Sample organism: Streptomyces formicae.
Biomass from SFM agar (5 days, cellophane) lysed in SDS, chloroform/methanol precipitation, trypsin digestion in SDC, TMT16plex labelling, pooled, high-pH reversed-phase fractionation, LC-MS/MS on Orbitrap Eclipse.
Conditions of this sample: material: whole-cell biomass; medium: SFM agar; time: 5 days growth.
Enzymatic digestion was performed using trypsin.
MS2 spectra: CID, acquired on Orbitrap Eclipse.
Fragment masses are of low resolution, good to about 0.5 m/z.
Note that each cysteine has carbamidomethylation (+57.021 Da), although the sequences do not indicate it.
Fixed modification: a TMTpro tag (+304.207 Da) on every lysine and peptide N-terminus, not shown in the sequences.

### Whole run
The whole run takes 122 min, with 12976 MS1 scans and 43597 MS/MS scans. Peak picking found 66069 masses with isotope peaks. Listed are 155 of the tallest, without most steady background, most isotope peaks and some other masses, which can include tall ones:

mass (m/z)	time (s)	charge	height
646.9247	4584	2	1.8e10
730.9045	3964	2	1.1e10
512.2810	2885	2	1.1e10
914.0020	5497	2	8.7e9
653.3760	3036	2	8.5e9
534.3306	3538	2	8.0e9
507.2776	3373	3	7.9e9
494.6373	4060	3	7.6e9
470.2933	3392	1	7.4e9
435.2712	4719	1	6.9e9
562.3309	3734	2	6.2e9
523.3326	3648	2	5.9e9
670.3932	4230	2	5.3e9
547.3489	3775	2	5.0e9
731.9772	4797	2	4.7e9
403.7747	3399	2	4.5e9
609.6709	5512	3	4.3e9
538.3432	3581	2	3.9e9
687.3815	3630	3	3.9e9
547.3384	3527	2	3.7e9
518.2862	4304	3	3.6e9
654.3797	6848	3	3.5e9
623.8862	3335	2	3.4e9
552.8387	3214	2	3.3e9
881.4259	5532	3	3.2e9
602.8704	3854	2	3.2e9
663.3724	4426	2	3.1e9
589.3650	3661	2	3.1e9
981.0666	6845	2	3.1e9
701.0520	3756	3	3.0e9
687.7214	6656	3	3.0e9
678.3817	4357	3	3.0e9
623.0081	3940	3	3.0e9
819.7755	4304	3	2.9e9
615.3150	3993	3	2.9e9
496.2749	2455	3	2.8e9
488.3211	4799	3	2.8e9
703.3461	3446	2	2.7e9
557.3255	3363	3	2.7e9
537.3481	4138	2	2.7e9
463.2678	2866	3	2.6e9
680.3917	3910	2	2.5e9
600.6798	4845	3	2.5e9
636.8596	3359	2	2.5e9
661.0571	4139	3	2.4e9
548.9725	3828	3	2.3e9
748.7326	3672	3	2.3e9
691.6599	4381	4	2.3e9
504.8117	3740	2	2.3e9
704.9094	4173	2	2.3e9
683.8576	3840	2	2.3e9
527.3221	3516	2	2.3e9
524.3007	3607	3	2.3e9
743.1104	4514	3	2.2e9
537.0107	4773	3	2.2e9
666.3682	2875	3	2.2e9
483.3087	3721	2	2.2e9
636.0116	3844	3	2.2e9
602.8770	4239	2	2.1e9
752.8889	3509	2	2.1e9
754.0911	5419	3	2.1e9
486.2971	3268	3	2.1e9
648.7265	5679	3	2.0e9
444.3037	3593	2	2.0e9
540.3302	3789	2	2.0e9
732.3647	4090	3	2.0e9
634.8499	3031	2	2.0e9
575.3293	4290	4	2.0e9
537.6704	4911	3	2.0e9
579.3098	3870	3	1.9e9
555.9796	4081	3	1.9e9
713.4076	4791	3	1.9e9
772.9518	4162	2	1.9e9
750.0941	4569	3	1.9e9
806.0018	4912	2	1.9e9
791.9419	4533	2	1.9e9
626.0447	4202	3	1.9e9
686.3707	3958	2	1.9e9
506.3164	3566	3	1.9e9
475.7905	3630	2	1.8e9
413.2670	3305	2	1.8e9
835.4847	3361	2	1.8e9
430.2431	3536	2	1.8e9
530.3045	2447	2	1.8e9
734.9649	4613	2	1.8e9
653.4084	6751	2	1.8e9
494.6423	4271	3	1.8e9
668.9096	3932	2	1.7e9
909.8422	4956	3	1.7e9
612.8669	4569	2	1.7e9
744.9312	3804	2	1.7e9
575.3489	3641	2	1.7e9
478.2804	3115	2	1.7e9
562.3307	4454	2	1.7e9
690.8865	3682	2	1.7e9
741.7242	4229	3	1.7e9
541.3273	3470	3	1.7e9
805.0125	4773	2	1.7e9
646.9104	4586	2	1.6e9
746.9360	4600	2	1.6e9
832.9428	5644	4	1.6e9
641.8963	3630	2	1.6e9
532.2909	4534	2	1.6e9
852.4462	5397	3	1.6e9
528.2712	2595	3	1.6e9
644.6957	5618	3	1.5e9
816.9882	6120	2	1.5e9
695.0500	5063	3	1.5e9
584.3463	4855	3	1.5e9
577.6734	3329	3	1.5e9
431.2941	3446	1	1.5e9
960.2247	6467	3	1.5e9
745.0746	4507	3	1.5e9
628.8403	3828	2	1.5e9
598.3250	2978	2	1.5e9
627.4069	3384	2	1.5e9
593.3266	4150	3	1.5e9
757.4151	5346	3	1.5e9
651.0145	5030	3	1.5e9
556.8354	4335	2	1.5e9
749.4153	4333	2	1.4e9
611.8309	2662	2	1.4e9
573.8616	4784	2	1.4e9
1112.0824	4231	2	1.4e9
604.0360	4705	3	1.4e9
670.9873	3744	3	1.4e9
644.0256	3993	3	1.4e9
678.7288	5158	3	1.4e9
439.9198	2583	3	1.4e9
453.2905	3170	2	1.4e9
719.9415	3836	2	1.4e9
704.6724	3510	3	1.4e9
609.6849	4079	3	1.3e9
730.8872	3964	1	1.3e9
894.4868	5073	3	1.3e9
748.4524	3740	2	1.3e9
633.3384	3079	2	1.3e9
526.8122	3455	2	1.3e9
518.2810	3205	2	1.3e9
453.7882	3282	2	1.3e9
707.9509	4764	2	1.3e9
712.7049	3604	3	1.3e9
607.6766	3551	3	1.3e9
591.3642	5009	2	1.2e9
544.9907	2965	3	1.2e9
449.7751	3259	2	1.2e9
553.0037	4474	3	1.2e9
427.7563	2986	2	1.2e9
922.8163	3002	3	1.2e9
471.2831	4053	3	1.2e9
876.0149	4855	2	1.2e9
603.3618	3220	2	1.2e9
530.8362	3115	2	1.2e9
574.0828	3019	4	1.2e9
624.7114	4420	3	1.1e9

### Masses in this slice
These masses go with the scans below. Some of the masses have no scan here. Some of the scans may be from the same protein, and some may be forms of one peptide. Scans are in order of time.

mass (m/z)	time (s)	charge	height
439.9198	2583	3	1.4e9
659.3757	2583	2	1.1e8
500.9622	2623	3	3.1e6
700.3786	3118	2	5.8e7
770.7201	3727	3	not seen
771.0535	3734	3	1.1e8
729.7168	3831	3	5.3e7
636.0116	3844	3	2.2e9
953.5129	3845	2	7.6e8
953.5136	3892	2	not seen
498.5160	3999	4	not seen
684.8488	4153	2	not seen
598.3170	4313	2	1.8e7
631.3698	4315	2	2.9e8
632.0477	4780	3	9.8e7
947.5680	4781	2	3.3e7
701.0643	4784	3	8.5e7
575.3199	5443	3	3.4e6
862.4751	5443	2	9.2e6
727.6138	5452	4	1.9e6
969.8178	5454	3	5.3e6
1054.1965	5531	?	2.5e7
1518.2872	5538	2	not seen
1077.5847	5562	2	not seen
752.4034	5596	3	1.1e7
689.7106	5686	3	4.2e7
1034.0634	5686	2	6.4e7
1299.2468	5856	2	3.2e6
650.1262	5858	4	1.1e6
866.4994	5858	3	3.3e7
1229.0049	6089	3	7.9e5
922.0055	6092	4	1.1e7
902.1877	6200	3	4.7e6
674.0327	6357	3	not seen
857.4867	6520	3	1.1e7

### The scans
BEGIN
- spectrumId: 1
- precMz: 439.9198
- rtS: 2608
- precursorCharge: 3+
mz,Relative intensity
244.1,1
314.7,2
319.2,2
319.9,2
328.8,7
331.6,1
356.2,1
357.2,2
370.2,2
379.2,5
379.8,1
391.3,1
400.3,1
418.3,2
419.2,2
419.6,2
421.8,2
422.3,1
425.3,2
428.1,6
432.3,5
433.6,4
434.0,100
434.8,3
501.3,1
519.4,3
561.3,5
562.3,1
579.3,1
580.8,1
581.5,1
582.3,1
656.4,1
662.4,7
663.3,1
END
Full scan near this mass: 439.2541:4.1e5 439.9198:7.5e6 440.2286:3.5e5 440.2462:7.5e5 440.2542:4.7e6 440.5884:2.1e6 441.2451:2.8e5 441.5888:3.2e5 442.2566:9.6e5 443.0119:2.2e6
What each peak is:
b3^2 328.8
b4-H2O^2 370.2
b4^2 379.2
y4 432.3
p-H2O^3 434.0
b2 519.4
y5 561.3
y5 isotope 562.3
y6 662.4
y6 isotope 663.3
Putative IDs:
- ITHTEISGR [99%]

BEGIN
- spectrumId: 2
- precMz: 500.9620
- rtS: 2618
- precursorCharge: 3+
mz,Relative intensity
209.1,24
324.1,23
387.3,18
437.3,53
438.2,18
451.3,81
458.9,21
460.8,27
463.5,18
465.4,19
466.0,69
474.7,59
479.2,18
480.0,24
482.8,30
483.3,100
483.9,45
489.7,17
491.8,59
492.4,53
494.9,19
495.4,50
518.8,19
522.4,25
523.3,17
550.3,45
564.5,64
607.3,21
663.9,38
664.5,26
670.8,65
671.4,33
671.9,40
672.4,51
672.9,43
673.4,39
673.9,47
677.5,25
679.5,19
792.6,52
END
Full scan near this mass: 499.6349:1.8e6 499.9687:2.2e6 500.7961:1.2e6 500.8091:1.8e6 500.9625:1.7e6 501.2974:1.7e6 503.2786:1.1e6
What each peak is:
y8^2 492.4
b6^2 522.4
b8^2 607.3
b9^2 663.9
Putative IDs:
- GRYPHQGLLR [35%]

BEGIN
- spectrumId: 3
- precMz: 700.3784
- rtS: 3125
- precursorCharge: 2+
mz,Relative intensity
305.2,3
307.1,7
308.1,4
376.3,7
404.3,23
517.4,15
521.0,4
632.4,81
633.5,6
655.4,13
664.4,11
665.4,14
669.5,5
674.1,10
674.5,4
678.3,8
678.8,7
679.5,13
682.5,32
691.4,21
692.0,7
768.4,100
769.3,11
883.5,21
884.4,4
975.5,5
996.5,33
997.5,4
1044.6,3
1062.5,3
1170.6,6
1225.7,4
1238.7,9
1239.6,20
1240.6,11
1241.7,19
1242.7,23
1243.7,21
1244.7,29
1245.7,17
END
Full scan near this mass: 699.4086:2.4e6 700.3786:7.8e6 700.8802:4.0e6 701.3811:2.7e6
What each peak is:
a1 376.3
b1 404.3
b2 517.4
b3 632.4
b3 isotope 633.5
p-H2O^2 691.4
y8 768.4
y8 isotope 769.3
y9 883.5
y9 isotope 884.4
b8 975.5
y10 996.5
y10 isotope 997.5
b9-H2O 1044.6
b9 1062.5
b10 1225.7
Putative IDs:
- VIDGTGGASYR [99%]

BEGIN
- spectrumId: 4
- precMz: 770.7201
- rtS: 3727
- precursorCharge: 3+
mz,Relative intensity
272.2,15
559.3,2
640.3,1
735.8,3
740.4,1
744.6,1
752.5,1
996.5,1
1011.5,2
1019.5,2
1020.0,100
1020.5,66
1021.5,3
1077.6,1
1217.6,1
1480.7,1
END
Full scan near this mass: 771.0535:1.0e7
What each peak is:
y2 272.2
b3 640.3
b7 996.5
b16^2 1020.0
b12 1480.7
Putative IDs:
- FSTVAGEQGSPDTWRDPR [60%]

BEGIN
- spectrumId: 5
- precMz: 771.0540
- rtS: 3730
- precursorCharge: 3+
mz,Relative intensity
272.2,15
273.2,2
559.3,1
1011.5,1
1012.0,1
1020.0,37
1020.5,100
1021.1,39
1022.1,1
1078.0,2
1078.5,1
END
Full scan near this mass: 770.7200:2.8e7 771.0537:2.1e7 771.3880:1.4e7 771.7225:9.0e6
What each peak is:
y2 272.2
b16^2 1020.0
Putative IDs:
- FSTVAGEQGSPDTWRDPR selected as M+1 [60%]

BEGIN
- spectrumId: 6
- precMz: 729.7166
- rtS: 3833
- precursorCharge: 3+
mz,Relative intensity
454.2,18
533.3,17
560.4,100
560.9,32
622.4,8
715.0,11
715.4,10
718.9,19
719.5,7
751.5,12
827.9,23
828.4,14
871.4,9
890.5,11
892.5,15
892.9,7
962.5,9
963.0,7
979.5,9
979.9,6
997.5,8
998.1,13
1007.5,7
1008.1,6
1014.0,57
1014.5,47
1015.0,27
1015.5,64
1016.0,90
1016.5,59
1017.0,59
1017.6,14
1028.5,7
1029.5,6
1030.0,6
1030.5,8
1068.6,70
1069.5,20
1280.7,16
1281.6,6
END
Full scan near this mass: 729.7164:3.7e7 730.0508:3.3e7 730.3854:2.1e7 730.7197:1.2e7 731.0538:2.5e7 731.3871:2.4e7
What each peak is:
b5^2 454.2
y5 533.3
b7^2 560.4
b3 622.4
y7-H2O 715.4
y13^2 or b10-H2O^2 718.9
b4 751.5
b12^2 827.9
b13^2 871.4
b5-NH3 890.5
y16^2 892.5
b15-H2O^2 962.5
y9-H2O 979.5
y9 997.5
b16-H2O^2 998.1
y10 1068.6
y10 isotope 1069.5
y12 1280.7
y12 isotope 1281.6
Putative IDs:
- VAFERPDATYAESVTAR [99%]

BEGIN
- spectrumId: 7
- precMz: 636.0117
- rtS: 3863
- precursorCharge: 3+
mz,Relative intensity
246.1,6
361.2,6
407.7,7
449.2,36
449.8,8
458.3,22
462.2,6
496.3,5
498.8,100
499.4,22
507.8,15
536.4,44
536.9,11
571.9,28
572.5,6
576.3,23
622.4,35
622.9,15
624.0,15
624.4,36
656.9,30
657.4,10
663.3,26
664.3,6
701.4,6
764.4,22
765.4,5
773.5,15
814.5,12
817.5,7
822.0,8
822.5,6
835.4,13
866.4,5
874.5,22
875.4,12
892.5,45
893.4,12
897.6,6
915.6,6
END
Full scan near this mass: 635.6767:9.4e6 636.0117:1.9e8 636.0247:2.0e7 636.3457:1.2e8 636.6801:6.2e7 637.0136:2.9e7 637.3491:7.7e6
What each peak is:
y2 246.1
y3 361.2
b5^2 407.7
b6^2 458.3
y4 462.2
y10^2 496.3
b7^2 507.8
b8^2 536.4
b9^2 571.9
y5 576.3
b10^2 622.4
b11-H2O^2 656.9
y6 663.3
y6 isotope 664.3
b4 701.4
y7 764.4
y7 isotope 765.4
b13^2 773.5
b5 814.5
y8-H2O 817.5
b14-H2O^2 822.0
y8 835.4
y9 892.5
y9 isotope 893.4
b6-H2O 897.6
b6 915.6
Putative IDs:
- VPEAITVGATSNTDAR [99%]

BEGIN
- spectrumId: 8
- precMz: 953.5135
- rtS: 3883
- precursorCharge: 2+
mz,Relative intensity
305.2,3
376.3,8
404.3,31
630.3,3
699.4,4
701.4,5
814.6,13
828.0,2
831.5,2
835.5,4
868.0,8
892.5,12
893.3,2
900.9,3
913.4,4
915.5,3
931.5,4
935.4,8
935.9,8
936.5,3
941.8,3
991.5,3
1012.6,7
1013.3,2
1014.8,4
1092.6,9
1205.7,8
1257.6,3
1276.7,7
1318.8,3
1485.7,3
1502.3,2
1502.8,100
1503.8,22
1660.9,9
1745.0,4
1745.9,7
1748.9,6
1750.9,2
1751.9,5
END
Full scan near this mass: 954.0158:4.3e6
Same neutral mass as scan 7, in a different charge state and at about the same time. Recurring here: that scan's b4, b5, b6, y8 and y9.
What each peak is:
a1 376.3
b1 404.3
b3 630.3
b4 701.4
b5 814.6
y8 835.5
y9 892.5
y9 isotope 893.3
b6 915.5
y10 991.5
b7 1014.8
y11 1092.6
y12 1205.7
y13 1276.7
y15-NH3 1485.7
y15 1502.8
y15 isotope 1503.8
b14 1660.9
Putative IDs:
- VPEAITVGATSNTDAR [99%]

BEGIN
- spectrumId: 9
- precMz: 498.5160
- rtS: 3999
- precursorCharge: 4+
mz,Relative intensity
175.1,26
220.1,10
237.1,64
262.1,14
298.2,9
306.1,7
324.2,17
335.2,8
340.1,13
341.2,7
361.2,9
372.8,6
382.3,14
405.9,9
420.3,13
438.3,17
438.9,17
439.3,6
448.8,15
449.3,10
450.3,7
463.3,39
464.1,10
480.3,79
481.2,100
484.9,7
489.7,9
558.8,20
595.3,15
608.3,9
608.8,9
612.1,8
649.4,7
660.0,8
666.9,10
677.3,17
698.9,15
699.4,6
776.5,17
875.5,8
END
What each peak is:
y1 175.1
y5^2 298.2
y9^3 335.2
y3 361.2
y10^3 372.8
y11^3 405.9
a1 463.3
y4-H2O 480.3
y10^2 558.8
y5 595.3
y11^2 608.3
b3 677.3
b10^2 698.9
b4 776.5
b5 875.5
Putative IDs:
- WGEVVLHDGVPHGER [99%]

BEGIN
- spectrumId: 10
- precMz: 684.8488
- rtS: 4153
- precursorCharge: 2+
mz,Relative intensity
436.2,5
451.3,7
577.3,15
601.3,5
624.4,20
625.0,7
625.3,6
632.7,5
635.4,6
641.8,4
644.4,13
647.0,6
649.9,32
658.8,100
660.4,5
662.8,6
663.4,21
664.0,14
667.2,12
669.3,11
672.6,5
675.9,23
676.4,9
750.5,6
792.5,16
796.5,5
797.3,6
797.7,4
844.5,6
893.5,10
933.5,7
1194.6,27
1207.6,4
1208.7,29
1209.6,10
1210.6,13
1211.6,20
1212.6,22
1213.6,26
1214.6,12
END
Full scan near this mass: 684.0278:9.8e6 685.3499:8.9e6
What each peak is:
b1 436.2
y4 577.3
a3 635.4
b3 663.4
p-H2O^2 675.9
b4 792.5
b5 893.5
y7 933.5
b7 1194.6
Putative IDs:
- MNIETWDR [98%]

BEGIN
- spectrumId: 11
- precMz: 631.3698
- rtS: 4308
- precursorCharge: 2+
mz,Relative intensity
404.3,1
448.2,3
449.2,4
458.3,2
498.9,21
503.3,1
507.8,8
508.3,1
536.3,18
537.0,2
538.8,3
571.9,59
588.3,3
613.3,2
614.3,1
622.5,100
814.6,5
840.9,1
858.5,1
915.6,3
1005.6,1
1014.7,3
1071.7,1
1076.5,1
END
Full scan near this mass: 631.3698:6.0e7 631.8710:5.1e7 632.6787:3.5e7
Compared with scan 8, this peptide measures about 644.29 Da lighter. Shared peaks include that scan's b1, b5, b6 and b7. Shifted by that mass: scan 8's y11 to 448.2 (y5 here).
What each peak is:
b1 404.3
y5 448.2
b3-NH3 613.3
p-H2O^2 622.5
b5 814.6
b6 915.6
b7 1014.7
b8 1071.7
Putative IDs:
- VPEAITVGAT [95%]

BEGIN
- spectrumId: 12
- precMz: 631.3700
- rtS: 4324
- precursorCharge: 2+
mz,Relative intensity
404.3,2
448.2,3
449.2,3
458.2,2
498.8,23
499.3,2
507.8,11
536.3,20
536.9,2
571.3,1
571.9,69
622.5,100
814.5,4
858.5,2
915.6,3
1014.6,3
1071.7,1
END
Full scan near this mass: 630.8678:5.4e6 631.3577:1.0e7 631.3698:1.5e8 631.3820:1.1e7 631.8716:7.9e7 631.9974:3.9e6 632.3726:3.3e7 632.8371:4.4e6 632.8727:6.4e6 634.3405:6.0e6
The same precursor as scan 11 and at about the same time. The peaks in common include that scan's b1, b5, b6, b7, b8 and y5.
What each peak is:
b1 404.3
y5 448.2
p-H2O^2 622.5
b5 814.5
y9 858.5
b6 915.6
b7 1014.6
b8 1071.7
Putative IDs:
- VPEAITVGAT [98%]

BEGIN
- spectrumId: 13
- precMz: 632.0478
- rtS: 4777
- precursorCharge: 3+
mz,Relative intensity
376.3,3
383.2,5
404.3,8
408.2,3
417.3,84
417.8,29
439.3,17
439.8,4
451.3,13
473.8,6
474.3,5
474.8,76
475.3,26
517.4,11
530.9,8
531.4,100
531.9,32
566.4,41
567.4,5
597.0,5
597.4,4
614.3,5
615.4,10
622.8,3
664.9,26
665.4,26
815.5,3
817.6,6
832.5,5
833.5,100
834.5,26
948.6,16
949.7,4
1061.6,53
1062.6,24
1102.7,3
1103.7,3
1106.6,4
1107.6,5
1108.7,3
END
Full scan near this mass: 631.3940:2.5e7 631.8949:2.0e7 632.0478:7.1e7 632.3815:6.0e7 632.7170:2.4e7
What each peak is:
y5^2 417.3
b5^2 439.3
y1 451.3
y6^2 473.8
b6^2 474.8
b7^2 531.4
y2 566.4
y2 isotope 567.4
a3 or b9^2 615.4
b10^2 664.9
y3 665.4
y5-H2O 815.5
y5 833.5
y5 isotope 834.5
b6 948.6
b6 isotope 949.7
b7 1061.6
b7 isotope 1062.6
Putative IDs:
- QPLYAAIPAVDK [90%]

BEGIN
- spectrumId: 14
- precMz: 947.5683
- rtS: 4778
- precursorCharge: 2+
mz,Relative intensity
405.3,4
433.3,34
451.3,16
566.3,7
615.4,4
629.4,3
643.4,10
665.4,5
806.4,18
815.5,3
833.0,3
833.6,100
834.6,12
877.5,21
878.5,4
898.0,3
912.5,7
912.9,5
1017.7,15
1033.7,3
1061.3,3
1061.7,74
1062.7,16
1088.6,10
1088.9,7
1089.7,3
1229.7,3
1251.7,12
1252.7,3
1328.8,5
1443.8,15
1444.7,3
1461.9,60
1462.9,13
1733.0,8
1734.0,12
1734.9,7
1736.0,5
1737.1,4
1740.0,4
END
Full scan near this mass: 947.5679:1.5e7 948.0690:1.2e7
Same neutral mass as scan 13, in a different charge state and at about the same time. Recurring here: that scan's b7, y1, y2, y3 and y5.
What each peak is:
a1 405.3
b1 433.3
y1 451.3
y2 566.3
a3 615.4
b3 643.4
y3 665.4
b4 806.4
y5-H2O 815.5
y5 833.6
y5 isotope 834.6
b5 877.5
b5 isotope 878.5
y7 1017.7
a7 1033.7
b7 1061.7
b7 isotope 1062.7
y8 1088.6
b9 1229.7
y9 1251.7
y9 isotope 1252.7
b10 1328.8
b11 1443.8
b11 isotope 1444.7
y11 1461.9
y11 isotope 1462.9
Putative IDs:
- QPLYAAIPAVDK [99%]

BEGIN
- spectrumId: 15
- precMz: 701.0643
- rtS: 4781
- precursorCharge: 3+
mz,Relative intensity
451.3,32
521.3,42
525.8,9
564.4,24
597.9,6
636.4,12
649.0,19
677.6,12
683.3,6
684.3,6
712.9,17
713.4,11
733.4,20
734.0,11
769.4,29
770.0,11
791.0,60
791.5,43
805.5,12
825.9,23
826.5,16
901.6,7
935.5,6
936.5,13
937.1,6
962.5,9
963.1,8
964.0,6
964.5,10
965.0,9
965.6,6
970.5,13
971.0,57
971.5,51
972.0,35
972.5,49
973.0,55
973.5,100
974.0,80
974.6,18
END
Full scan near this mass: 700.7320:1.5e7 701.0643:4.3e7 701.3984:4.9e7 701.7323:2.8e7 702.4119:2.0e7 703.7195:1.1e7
What each peak is:
y1 451.3
b2 521.3
b6^2 525.8
y2 564.4
b3 636.4
b8^2 649.0
y3 677.6
b9^2 712.9
y9^2 733.4
b10^2 769.4
y10^2 791.0
y4 805.5
b11^2 825.9
Putative IDs:
- TDDREEFVQLLK [99%]

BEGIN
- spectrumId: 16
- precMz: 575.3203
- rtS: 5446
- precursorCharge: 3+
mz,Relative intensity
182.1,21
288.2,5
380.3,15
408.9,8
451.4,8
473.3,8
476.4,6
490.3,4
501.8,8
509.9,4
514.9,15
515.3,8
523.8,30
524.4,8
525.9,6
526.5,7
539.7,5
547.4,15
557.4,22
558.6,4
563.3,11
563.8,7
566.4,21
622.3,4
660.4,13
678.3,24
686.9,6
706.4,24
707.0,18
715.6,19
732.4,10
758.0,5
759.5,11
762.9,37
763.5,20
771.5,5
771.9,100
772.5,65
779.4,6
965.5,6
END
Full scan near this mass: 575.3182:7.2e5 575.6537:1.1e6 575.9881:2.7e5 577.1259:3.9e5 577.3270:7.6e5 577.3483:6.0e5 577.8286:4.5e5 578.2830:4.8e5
What each peak is:
y1 182.1
b4^2 380.3
b6^2 473.3
b7-H2O^2 514.9
b7^2 523.8
b2 547.4
y6-H2O or b8-H2O^2 563.3
b3 660.4
y7 678.3
b11^2 686.9
b12-H2O^2 706.4
b12^2 715.6
b4 759.5
b13-H2O^2 762.9
b13^2 771.9
y8 779.4
y10 965.5
Putative IDs:
- LELVGETPAGTGIY [90%]

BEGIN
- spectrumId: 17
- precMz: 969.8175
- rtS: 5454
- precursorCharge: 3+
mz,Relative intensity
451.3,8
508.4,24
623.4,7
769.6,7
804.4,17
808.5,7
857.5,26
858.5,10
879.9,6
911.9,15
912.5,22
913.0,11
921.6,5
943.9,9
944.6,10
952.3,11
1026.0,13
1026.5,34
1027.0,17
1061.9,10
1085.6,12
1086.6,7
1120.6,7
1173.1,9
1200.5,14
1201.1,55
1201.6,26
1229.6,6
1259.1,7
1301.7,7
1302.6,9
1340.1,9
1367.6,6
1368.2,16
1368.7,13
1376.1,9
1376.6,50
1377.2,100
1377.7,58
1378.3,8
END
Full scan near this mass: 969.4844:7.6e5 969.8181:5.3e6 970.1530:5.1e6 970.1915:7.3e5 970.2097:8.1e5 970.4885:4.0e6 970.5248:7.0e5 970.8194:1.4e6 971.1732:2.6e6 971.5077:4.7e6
What each peak is:
y1 451.3
y2 508.4
y3 623.4
y5 857.5
y5 isotope 858.5
b14^2 911.9
y14^2 943.9
b16^2 1026.5
b17^2 1061.9
y7 1085.6
y7 isotope 1086.6
b8 1120.6
y8 or b19^2 1200.5
y9 1301.7
Putative IDs:
- SLTSSIQVFSDDTDLDAYDGK with a sodium ion in place of a proton (+21.982 Da) (unlocalised) [90%]

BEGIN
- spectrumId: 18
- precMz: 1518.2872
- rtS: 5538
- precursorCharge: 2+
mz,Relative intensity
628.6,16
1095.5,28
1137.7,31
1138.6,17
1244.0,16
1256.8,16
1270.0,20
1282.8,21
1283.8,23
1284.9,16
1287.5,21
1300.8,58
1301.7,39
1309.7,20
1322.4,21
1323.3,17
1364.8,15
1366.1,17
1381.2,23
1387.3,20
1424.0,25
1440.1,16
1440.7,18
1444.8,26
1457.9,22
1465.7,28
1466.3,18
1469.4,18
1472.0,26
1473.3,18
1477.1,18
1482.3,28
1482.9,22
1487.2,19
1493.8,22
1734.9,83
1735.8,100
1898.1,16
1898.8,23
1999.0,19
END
What each peak is:
b3 628.6
b8 1137.7
b8 isotope 1138.6
b9-H2O 1282.8
b9 1300.8
b9 isotope 1301.7
y14 1364.8
y18 1734.9
y18 isotope 1735.8
y19 1898.1
y20 1999.0
Putative IDs:
- LPLSGTYTYPDSAGGGVTAYVIDTGVR selected as M+1 [60%]

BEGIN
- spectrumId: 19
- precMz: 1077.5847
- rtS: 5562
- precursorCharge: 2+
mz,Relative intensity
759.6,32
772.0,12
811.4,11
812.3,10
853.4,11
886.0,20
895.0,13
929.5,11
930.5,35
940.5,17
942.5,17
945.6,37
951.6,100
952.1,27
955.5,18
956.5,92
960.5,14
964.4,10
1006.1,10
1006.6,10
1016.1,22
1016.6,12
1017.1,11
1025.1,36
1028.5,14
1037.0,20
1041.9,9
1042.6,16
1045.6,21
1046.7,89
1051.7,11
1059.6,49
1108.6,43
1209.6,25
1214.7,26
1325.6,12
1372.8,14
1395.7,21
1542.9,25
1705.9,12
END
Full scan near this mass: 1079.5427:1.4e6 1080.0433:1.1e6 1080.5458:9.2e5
Compared with scan 16, this peptide measures about 430.22 Da heavier. The peaks in common include that scan's b4. Moved by the same mass: scan 16's y7 to 1108.6 (y11 here), y8 to 1209.6 (y12 here), y10 to 1395.7 (y14 here).
What each peak is:
b4 759.6
y9 940.5
b6 945.6
b7 1046.7
y11 1108.6
y12 1209.6
b9 1214.7
b11 1372.8
y14 1395.7
b13 1542.9
b14 1705.9
Putative IDs:
- LELVGETPAGTGIYTIES [90%]

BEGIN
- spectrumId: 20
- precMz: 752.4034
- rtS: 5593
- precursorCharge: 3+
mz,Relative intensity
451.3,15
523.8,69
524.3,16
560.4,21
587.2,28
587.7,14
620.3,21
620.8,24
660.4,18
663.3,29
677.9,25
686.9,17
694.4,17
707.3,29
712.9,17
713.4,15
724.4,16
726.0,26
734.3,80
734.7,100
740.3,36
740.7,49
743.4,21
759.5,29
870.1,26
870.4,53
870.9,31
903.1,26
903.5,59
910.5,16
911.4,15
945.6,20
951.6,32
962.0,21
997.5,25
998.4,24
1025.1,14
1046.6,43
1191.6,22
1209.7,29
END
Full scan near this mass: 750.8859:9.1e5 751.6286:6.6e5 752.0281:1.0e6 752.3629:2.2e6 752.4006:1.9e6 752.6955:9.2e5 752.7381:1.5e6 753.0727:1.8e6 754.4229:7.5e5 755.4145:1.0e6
Relative to scan 19, the neutral mass is about 101.03 Da heavier. The peaks in common include scan 19's b4, b6 and b7. Moved by the same mass: that scan's y11 to 1209.7 (y12 here).
What each peak is:
b7^2 523.8
b3 660.4
b11-H2O^2 677.9
b11^2 686.9
y6 713.4
b4 759.5
b6 945.6
b16-H2O^2 951.6
b17^2 1025.1
b7 1046.6
y12 1209.7
Putative IDs:
- LELVGETPAGTGIYTIEST [90%]

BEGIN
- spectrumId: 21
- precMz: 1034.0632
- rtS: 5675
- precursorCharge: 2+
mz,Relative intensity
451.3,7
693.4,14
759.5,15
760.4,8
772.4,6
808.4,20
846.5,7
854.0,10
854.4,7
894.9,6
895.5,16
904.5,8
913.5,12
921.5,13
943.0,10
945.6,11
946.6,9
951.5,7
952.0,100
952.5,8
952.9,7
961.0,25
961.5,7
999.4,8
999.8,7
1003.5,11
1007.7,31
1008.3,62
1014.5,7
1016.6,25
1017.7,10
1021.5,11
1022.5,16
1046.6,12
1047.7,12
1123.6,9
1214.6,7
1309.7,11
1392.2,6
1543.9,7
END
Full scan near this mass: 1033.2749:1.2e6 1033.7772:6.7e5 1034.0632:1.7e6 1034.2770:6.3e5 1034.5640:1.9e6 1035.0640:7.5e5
Relative to scan 19, this peptide measures about 87.04 Da lighter. The peaks in common include scan 19's b4, b6, b7 and b9. Moved by the same mass: scan 19's y11 to 1021.5 (y10 here).
What each peak is:
b4 759.5
b4 isotope 760.4
b6 945.6
y10-H2O 1003.5
y10 1021.5
b7 1046.6
b9 1214.6
Putative IDs:
- LELVGETPAGTGIYTIE [90%]

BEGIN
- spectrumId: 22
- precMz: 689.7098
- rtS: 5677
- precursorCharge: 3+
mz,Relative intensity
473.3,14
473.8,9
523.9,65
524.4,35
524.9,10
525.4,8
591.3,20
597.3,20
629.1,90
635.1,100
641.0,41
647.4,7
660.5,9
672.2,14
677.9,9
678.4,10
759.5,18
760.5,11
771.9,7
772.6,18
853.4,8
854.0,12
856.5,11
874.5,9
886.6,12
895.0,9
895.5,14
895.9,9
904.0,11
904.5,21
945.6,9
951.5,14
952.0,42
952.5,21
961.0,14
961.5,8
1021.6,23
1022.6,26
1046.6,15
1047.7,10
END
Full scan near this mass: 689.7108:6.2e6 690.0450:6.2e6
The same neutral mass as scan 21, in a different charge state and at about the same time. Recurring here: scan 21's b4, b6, b7 and y10.
What each peak is:
b7^2 523.9
b3 660.5
b4 759.5
b4 isotope 760.5
b13^2 771.9
y8 853.4
b15^2 904.0
b6 945.6
y10 1021.6
b7 1046.6
b7 isotope 1047.7
Putative IDs:
- LELVGETPAGTGIYTIE [90%]

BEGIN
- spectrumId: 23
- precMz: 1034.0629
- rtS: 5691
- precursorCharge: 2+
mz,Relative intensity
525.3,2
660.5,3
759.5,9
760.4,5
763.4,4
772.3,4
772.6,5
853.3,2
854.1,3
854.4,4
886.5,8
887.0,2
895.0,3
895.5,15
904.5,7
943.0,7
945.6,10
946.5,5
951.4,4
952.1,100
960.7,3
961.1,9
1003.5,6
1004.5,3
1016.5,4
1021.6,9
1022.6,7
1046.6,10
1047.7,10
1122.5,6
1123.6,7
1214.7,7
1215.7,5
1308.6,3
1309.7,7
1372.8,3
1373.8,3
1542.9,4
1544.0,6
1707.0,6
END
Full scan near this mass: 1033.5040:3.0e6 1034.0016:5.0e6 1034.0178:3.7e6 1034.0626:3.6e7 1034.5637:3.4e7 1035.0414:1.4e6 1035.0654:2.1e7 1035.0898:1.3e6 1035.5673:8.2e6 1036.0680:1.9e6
Same precursor as scan 21 and at about the same time. Shared peaks include scan 21's b4, b6, b7, b9 and y10.
What each peak is:
y4 525.3
b3 660.5
b4 759.5
b4 isotope 760.4
y8 853.3
b6 945.6
b6 isotope 946.5
y10-H2O 1003.5
y10-H2O isotope 1004.5
y10 1021.6
y10 isotope 1022.6
b7 1046.6
y11 1122.5
b9 1214.7
b9 isotope 1215.7
y13 1308.6
b11 1372.8
b11 isotope 1373.8
b13 1542.9
Putative IDs:
- LELVGETPAGTGIYTIE [90%]

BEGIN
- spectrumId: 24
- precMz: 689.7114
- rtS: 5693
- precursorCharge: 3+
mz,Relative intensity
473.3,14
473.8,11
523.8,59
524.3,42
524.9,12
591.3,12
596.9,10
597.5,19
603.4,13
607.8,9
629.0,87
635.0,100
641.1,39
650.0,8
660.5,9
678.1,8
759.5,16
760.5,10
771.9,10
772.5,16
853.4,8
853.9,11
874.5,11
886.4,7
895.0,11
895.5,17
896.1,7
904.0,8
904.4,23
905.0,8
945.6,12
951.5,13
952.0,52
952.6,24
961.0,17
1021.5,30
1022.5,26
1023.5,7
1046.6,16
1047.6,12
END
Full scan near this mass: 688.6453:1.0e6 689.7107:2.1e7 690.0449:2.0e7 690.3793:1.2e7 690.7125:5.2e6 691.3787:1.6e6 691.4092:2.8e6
Same neutral mass as scan 21, in a different charge state and at about the same time. The peaks in common include that scan's b4, b6, b7 and y10.
What each peak is:
b7^2 523.8
b9^2 607.8
b3 660.5
b11-H2O^2 678.1
b4 759.5
b4 isotope 760.5
b13^2 771.9
y8 853.4
b14^2 853.9
b15-H2O^2 895.0
b15^2 904.0
b6 945.6
b16^2 961.0
y10 1021.5
b7 1046.6
b7 isotope 1047.6
Putative IDs:
- LELVGETPAGTGIYTIE [90%]

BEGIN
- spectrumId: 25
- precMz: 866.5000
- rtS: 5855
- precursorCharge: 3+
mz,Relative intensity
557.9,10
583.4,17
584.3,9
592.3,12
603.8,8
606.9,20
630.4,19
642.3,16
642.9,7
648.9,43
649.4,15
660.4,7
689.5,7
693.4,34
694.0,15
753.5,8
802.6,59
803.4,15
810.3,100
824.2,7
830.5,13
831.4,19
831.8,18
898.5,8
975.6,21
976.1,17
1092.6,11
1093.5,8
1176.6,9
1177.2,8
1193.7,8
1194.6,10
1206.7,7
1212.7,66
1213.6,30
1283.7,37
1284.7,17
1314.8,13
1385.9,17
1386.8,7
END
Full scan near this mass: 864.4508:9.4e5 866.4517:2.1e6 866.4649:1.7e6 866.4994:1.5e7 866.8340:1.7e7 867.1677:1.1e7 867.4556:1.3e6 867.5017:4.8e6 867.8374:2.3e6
What each peak is:
y12^2 606.9
y6 630.4
y13^2 642.3
b4 689.5
b11^2 693.4
b5 802.6
b5 isotope 803.4
y8 830.5
y18^2 898.5
b17-H2O^2 975.6
b21^2 1176.6
y12 1212.7
y12 isotope 1213.6
y13 1283.7
y13 isotope 1284.7
b10 1314.8
b11 1385.9
b11 isotope 1386.8
Putative IDs:
- TLGLLPQSSIAPDGITVGDLVAR [90%]

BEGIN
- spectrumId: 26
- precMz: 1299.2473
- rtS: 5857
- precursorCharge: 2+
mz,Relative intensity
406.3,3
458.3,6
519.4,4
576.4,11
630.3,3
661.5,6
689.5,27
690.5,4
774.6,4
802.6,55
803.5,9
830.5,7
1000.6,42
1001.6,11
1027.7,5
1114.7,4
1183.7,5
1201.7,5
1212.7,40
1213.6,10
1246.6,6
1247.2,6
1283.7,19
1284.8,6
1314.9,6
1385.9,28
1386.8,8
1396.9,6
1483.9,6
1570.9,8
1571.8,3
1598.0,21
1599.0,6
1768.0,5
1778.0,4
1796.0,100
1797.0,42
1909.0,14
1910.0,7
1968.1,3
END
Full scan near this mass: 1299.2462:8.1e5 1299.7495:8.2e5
Same neutral mass as scan 25, at another charge and at about the same time. Shared peaks include that scan's b4, b5, b10, b11, y6, y8, y12 and y13.
What each peak is:
b1 406.3
y4 458.3
b2 519.4
b3 576.4
y6 630.3
a4 661.5
b4 689.5
b4 isotope 690.5
a5 774.6
b5 802.6
b5 isotope 803.5
y8 830.5
y10 1000.6
y10 isotope 1001.6
b7 1027.7
b8 1114.7
b9-H2O 1183.7
b9 1201.7
y12 1212.7
y12 isotope 1213.6
y13 1283.7
y13 isotope 1284.8
b10 1314.9
b11 1385.9
b11 isotope 1386.8
y14 1396.9
y15 1483.9
y16 1570.9
y16 isotope 1571.8
b13 1598.0
b13 isotope 1599.0
b15 1768.0
y18-H2O 1778.0
y18 1796.0
y18 isotope 1797.0
y19 1909.0
y19 isotope 1910.0
b17 1968.1
Putative IDs:
- TLGLLPQSSIAPDGITVGDLVAR [99%]

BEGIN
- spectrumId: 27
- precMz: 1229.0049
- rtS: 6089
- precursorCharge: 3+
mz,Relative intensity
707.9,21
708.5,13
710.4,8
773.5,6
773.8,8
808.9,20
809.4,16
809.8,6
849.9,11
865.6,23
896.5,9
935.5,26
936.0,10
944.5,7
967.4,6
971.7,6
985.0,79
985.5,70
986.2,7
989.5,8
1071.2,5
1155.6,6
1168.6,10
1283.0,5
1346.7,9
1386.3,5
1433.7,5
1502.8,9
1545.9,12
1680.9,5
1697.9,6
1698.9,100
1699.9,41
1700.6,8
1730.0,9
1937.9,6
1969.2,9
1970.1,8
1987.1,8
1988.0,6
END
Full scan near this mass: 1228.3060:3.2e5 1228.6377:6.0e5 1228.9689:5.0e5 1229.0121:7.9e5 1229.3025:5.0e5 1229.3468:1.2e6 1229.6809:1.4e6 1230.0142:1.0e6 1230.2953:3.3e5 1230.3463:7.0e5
What each peak is:
y4 710.4
b13^2 773.5
b14^2 808.9
y13^2 849.9
b15^2 865.6
y5 896.5
b17-H2O^2 935.5
b17^2 944.5
y6 967.4
b18-H2O^2 985.0
y9 1346.7
b26-H2O^2 1386.3
y11 1502.8
b13 1545.9
y13-H2O 1680.9
y13 1698.9
y13 isotope 1699.9
b15 1730.0
b18-H2O 1969.2
b18-H2O isotope 1970.1
b18 1987.1
b18 isotope 1988.0
Putative IDs:
- IVTLGQGSAETAIALGTVPVGVESYAWGSDK [90%]

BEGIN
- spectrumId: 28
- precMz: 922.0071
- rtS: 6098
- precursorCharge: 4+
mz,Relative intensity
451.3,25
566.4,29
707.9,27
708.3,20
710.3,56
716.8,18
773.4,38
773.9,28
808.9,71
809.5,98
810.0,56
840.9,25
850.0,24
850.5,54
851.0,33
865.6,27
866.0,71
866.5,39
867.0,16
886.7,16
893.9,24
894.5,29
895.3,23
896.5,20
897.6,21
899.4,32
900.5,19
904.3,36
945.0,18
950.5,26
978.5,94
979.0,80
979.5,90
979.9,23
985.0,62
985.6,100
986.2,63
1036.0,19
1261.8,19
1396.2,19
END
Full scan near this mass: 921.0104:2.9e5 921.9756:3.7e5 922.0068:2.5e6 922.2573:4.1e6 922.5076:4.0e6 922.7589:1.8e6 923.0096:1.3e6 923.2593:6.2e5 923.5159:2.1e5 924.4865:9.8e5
The same neutral mass as scan 27, at another charge and at about the same time. The peaks in common include scan 27's b15^2, b17^2, y4 and y13^2.
What each peak is:
y1 451.3
y2 566.4
y4 710.3
y13^2 850.0
b15^2 866.0
b16^2 894.5
y14^2 or b6-NH3 899.4
b17^2 945.0
y16^2 978.5
b18-H2O^2 985.0
Putative IDs:
- IVTLGQGSAETAIALGTVPVGVESYAWGSDK [60%]

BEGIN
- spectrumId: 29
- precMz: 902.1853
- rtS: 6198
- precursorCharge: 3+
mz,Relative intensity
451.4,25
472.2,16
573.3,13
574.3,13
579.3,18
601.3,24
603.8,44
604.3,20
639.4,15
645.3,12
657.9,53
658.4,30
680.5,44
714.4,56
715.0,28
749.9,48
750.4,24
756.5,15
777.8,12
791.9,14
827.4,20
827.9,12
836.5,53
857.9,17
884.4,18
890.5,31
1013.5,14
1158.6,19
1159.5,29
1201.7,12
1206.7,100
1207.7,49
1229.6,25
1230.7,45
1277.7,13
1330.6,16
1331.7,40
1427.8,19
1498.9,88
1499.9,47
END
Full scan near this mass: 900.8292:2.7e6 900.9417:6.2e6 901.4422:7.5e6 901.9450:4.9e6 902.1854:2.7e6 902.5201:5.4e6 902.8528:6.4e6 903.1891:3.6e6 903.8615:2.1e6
What each peak is:
y1 451.4
y2 579.3
y8^2 603.8
y9^2 639.4
b9^2 657.9
y3 680.5
b10^2 714.4
b11^2 749.9
y5 836.5
b5 890.5
b16^2 1013.5
b8 1201.7
y8 1206.7
y8 isotope 1207.7
y9 1277.7
b10 1427.8
b11 1498.9
b11 isotope 1499.9
Putative IDs:
- ITELEPDVILAPWSGVTQK [90%]

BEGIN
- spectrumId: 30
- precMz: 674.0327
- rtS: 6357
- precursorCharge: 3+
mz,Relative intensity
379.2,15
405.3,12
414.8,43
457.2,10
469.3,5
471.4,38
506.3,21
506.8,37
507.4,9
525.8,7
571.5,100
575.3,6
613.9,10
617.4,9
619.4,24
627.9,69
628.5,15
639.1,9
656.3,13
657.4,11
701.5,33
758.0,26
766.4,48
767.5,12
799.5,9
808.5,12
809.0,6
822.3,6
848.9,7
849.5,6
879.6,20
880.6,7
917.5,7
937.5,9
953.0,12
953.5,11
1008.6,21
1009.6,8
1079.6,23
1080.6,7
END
What each peak is:
b4^2 379.2
y3 405.3
b5^2 414.8
b6^2 471.4
y4 506.3
b7^2 506.8
b8^2 571.5
y5 619.4
b9^2 627.9
b10^2 701.5
b11^2 758.0
y6 766.4
y6 isotope 767.5
b12-H2O^2 799.5
b12^2 808.5
b13-H2O^2 848.9
y7 879.6
y7 isotope 880.6
y8 1008.6
y8 isotope 1009.6
y9 1079.6
y9 isotope 1080.6
Putative IDs:
- EHADALAELFITVMR [99%]

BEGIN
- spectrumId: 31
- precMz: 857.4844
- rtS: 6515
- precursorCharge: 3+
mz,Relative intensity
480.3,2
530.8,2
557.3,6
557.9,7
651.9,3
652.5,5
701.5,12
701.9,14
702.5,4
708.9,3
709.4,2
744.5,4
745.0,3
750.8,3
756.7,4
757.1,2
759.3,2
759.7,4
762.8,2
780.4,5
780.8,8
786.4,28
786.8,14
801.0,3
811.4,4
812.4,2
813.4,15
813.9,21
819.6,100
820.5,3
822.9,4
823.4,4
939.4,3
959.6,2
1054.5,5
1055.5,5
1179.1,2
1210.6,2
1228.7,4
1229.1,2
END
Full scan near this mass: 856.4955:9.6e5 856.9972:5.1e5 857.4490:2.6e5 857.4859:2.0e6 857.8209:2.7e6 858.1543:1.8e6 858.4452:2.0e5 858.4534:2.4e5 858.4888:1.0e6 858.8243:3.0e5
What each peak is:
b11^2 701.5
y8-H2O 811.4
y8-H2O isotope 812.4
b13-H2O^2 813.9
b13^2 822.9
b6 959.6
y10 1054.5
Putative IDs:
- FPALLITANGVDQPVTLTEAVP [60%]

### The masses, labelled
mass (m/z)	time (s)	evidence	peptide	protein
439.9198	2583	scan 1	ITHTEISGR	Alkaline serine exoprotease A (A0A291Q560)
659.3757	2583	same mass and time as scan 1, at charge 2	ITHTEISGR	Alkaline serine exoprotease A (A0A291Q560)
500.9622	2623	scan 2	GRYPHQGLLR (only a guess)	ABC-type Fe3+-siderophore transport system, ATPase component (A0A291Q5I8), if the peptide is right
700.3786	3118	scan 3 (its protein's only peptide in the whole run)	VIDGTGGASYR	Putative D-aminoacylase (A0A291QF86) (rests on one peptide)
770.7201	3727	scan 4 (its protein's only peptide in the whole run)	FSTVAGEQGSPDTWRDPR (uncertain)	Catalase (A0ABY3WES2), if the peptide is right (rests on one peptide)
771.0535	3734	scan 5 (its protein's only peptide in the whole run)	FSTVAGEQGSPDTWRDPR selected as M+1 (uncertain)	Catalase (A0ABY3WES2), if the peptide is right (rests on one peptide)
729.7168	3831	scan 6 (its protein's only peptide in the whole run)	VAFERPDATYAESVTAR	PAS domain-containing protein (A0A291QA57) (rests on one peptide)
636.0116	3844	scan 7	VPEAITVGATSNTDAR	Alkaline serine exoprotease A (A0A291Q560)
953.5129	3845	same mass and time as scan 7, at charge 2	VPEAITVGATSNTDAR	Alkaline serine exoprotease A (A0A291Q560)
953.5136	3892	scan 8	VPEAITVGATSNTDAR	Alkaline serine exoprotease A (A0A291Q560)
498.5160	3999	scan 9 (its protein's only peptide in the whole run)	WGEVVLHDGVPHGER	Tetratricopeptide repeat domain-containing protein (A0A291QFV3) (rests on one peptide)
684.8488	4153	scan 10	MNIETWDR	Deferrochelatase (A0A291Q6R2)
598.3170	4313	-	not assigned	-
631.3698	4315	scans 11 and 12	VPEAITVGAT	Alkaline serine exoprotease A (A0A291Q560)
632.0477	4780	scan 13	QPLYAAIPAVDK	Putative ABC transporter, periplasmic iron-siderophore binding protein (A0A291QLW3)
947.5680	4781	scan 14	QPLYAAIPAVDK	Putative ABC transporter, periplasmic iron-siderophore binding protein (A0A291QLW3)
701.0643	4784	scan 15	TDDREEFVQLLK	Deferrochelatase (A0A291Q6R2)
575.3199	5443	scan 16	LELVGETPAGTGIY	Uncharacterized protein (A0A291QGE9)
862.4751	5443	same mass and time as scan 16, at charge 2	LELVGETPAGTGIY	Uncharacterized protein (A0A291QGE9)
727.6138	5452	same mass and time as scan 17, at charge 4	SLTSSIQVFSDDTDLDAYDGK and a sodium ion in place of a proton (+21.982 Da), position not fixed by the fragments	Uncharacterized protein (A0A291QGE9)
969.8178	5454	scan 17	SLTSSIQVFSDDTDLDAYDGK with a sodium ion in place of a proton (+21.982 Da) (unlocalised)	Uncharacterized protein (A0A291QGE9)
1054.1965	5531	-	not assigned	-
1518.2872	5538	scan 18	LPLSGTYTYPDSAGGGVTAYVIDTGVR selected as M+1 (uncertain)	Alkaline serine exoprotease A (A0A291Q560), if the peptide is right
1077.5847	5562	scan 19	LELVGETPAGTGIYTIES	Uncharacterized protein (A0A291QGE9)
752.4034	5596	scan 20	LELVGETPAGTGIYTIEST	Uncharacterized protein (A0A291QGE9)
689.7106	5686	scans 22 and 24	LELVGETPAGTGIYTIE	Uncharacterized protein (A0A291QGE9)
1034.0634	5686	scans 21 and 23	LELVGETPAGTGIYTIE	Uncharacterized protein (A0A291QGE9)
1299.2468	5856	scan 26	TLGLLPQSSIAPDGITVGDLVAR	ABC-type Fe3+-siderophore transport system, ATPase component (A0A291Q5I8)
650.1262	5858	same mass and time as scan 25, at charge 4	TLGLLPQSSIAPDGITVGDLVAR	ABC-type Fe3+-siderophore transport system, ATPase component (A0A291Q5I8)
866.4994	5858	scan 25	TLGLLPQSSIAPDGITVGDLVAR	ABC-type Fe3+-siderophore transport system, ATPase component (A0A291Q5I8)
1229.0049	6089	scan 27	IVTLGQGSAETAIALGTVPVGVESYAWGSDK	Putative ABC transporter, periplasmic iron-siderophore binding protein (A0A291QLW3)
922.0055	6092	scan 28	IVTLGQGSAETAIALGTVPVGVESYAWGSDK (uncertain)	Putative ABC transporter, periplasmic iron-siderophore binding protein (A0A291QLW3), if the peptide is right
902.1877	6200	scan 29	ITELEPDVILAPWSGVTQK	Putative ABC transporter, periplasmic iron-siderophore binding protein (A0A291QLW3)
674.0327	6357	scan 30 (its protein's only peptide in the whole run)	EHADALAELFITVMR	Putative MerR-family transcriptional regulator (A0A291Q9K7) (rests on one peptide)
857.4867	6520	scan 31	FPALLITANGVDQPVTLTEAVP (uncertain)	Uncharacterized protein (A0A291QGE9), if the peptide is right

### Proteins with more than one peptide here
- Scans 1, 7, 8, 11 and 12: 3 peptides of Alkaline serine exoprotease A (KY5_1576, A0A291Q560). These scans cover residues 169-177 and 299-314 of its 405 residues. Scan 18 may belong here too.
- Scans 10 and 15: 2 peptides of Deferrochelatase (KY5_2274, A0A291Q6R2). These scans cover residues 95-106 and 290-297 of its 431 residues.
- Scans 13, 14, 27 and 29: 3 peptides of Putative ABC transporter, periplasmic iron-siderophore binding protein (KY5_7488c, A0A291QLW3). These scans cover residues 68-98, 131-149 and 294-305 of its 348 residues. Scan 28 may belong here too.
- Scans 16, 17, 19, 20, 21, 22, 23 and 24: 5 peptides of Uncharacterized protein (KY5_5610, A0A291QGE9). These scans cover residues 6-26 and 42-60 of its 140 residues. Scan 31 may belong here too.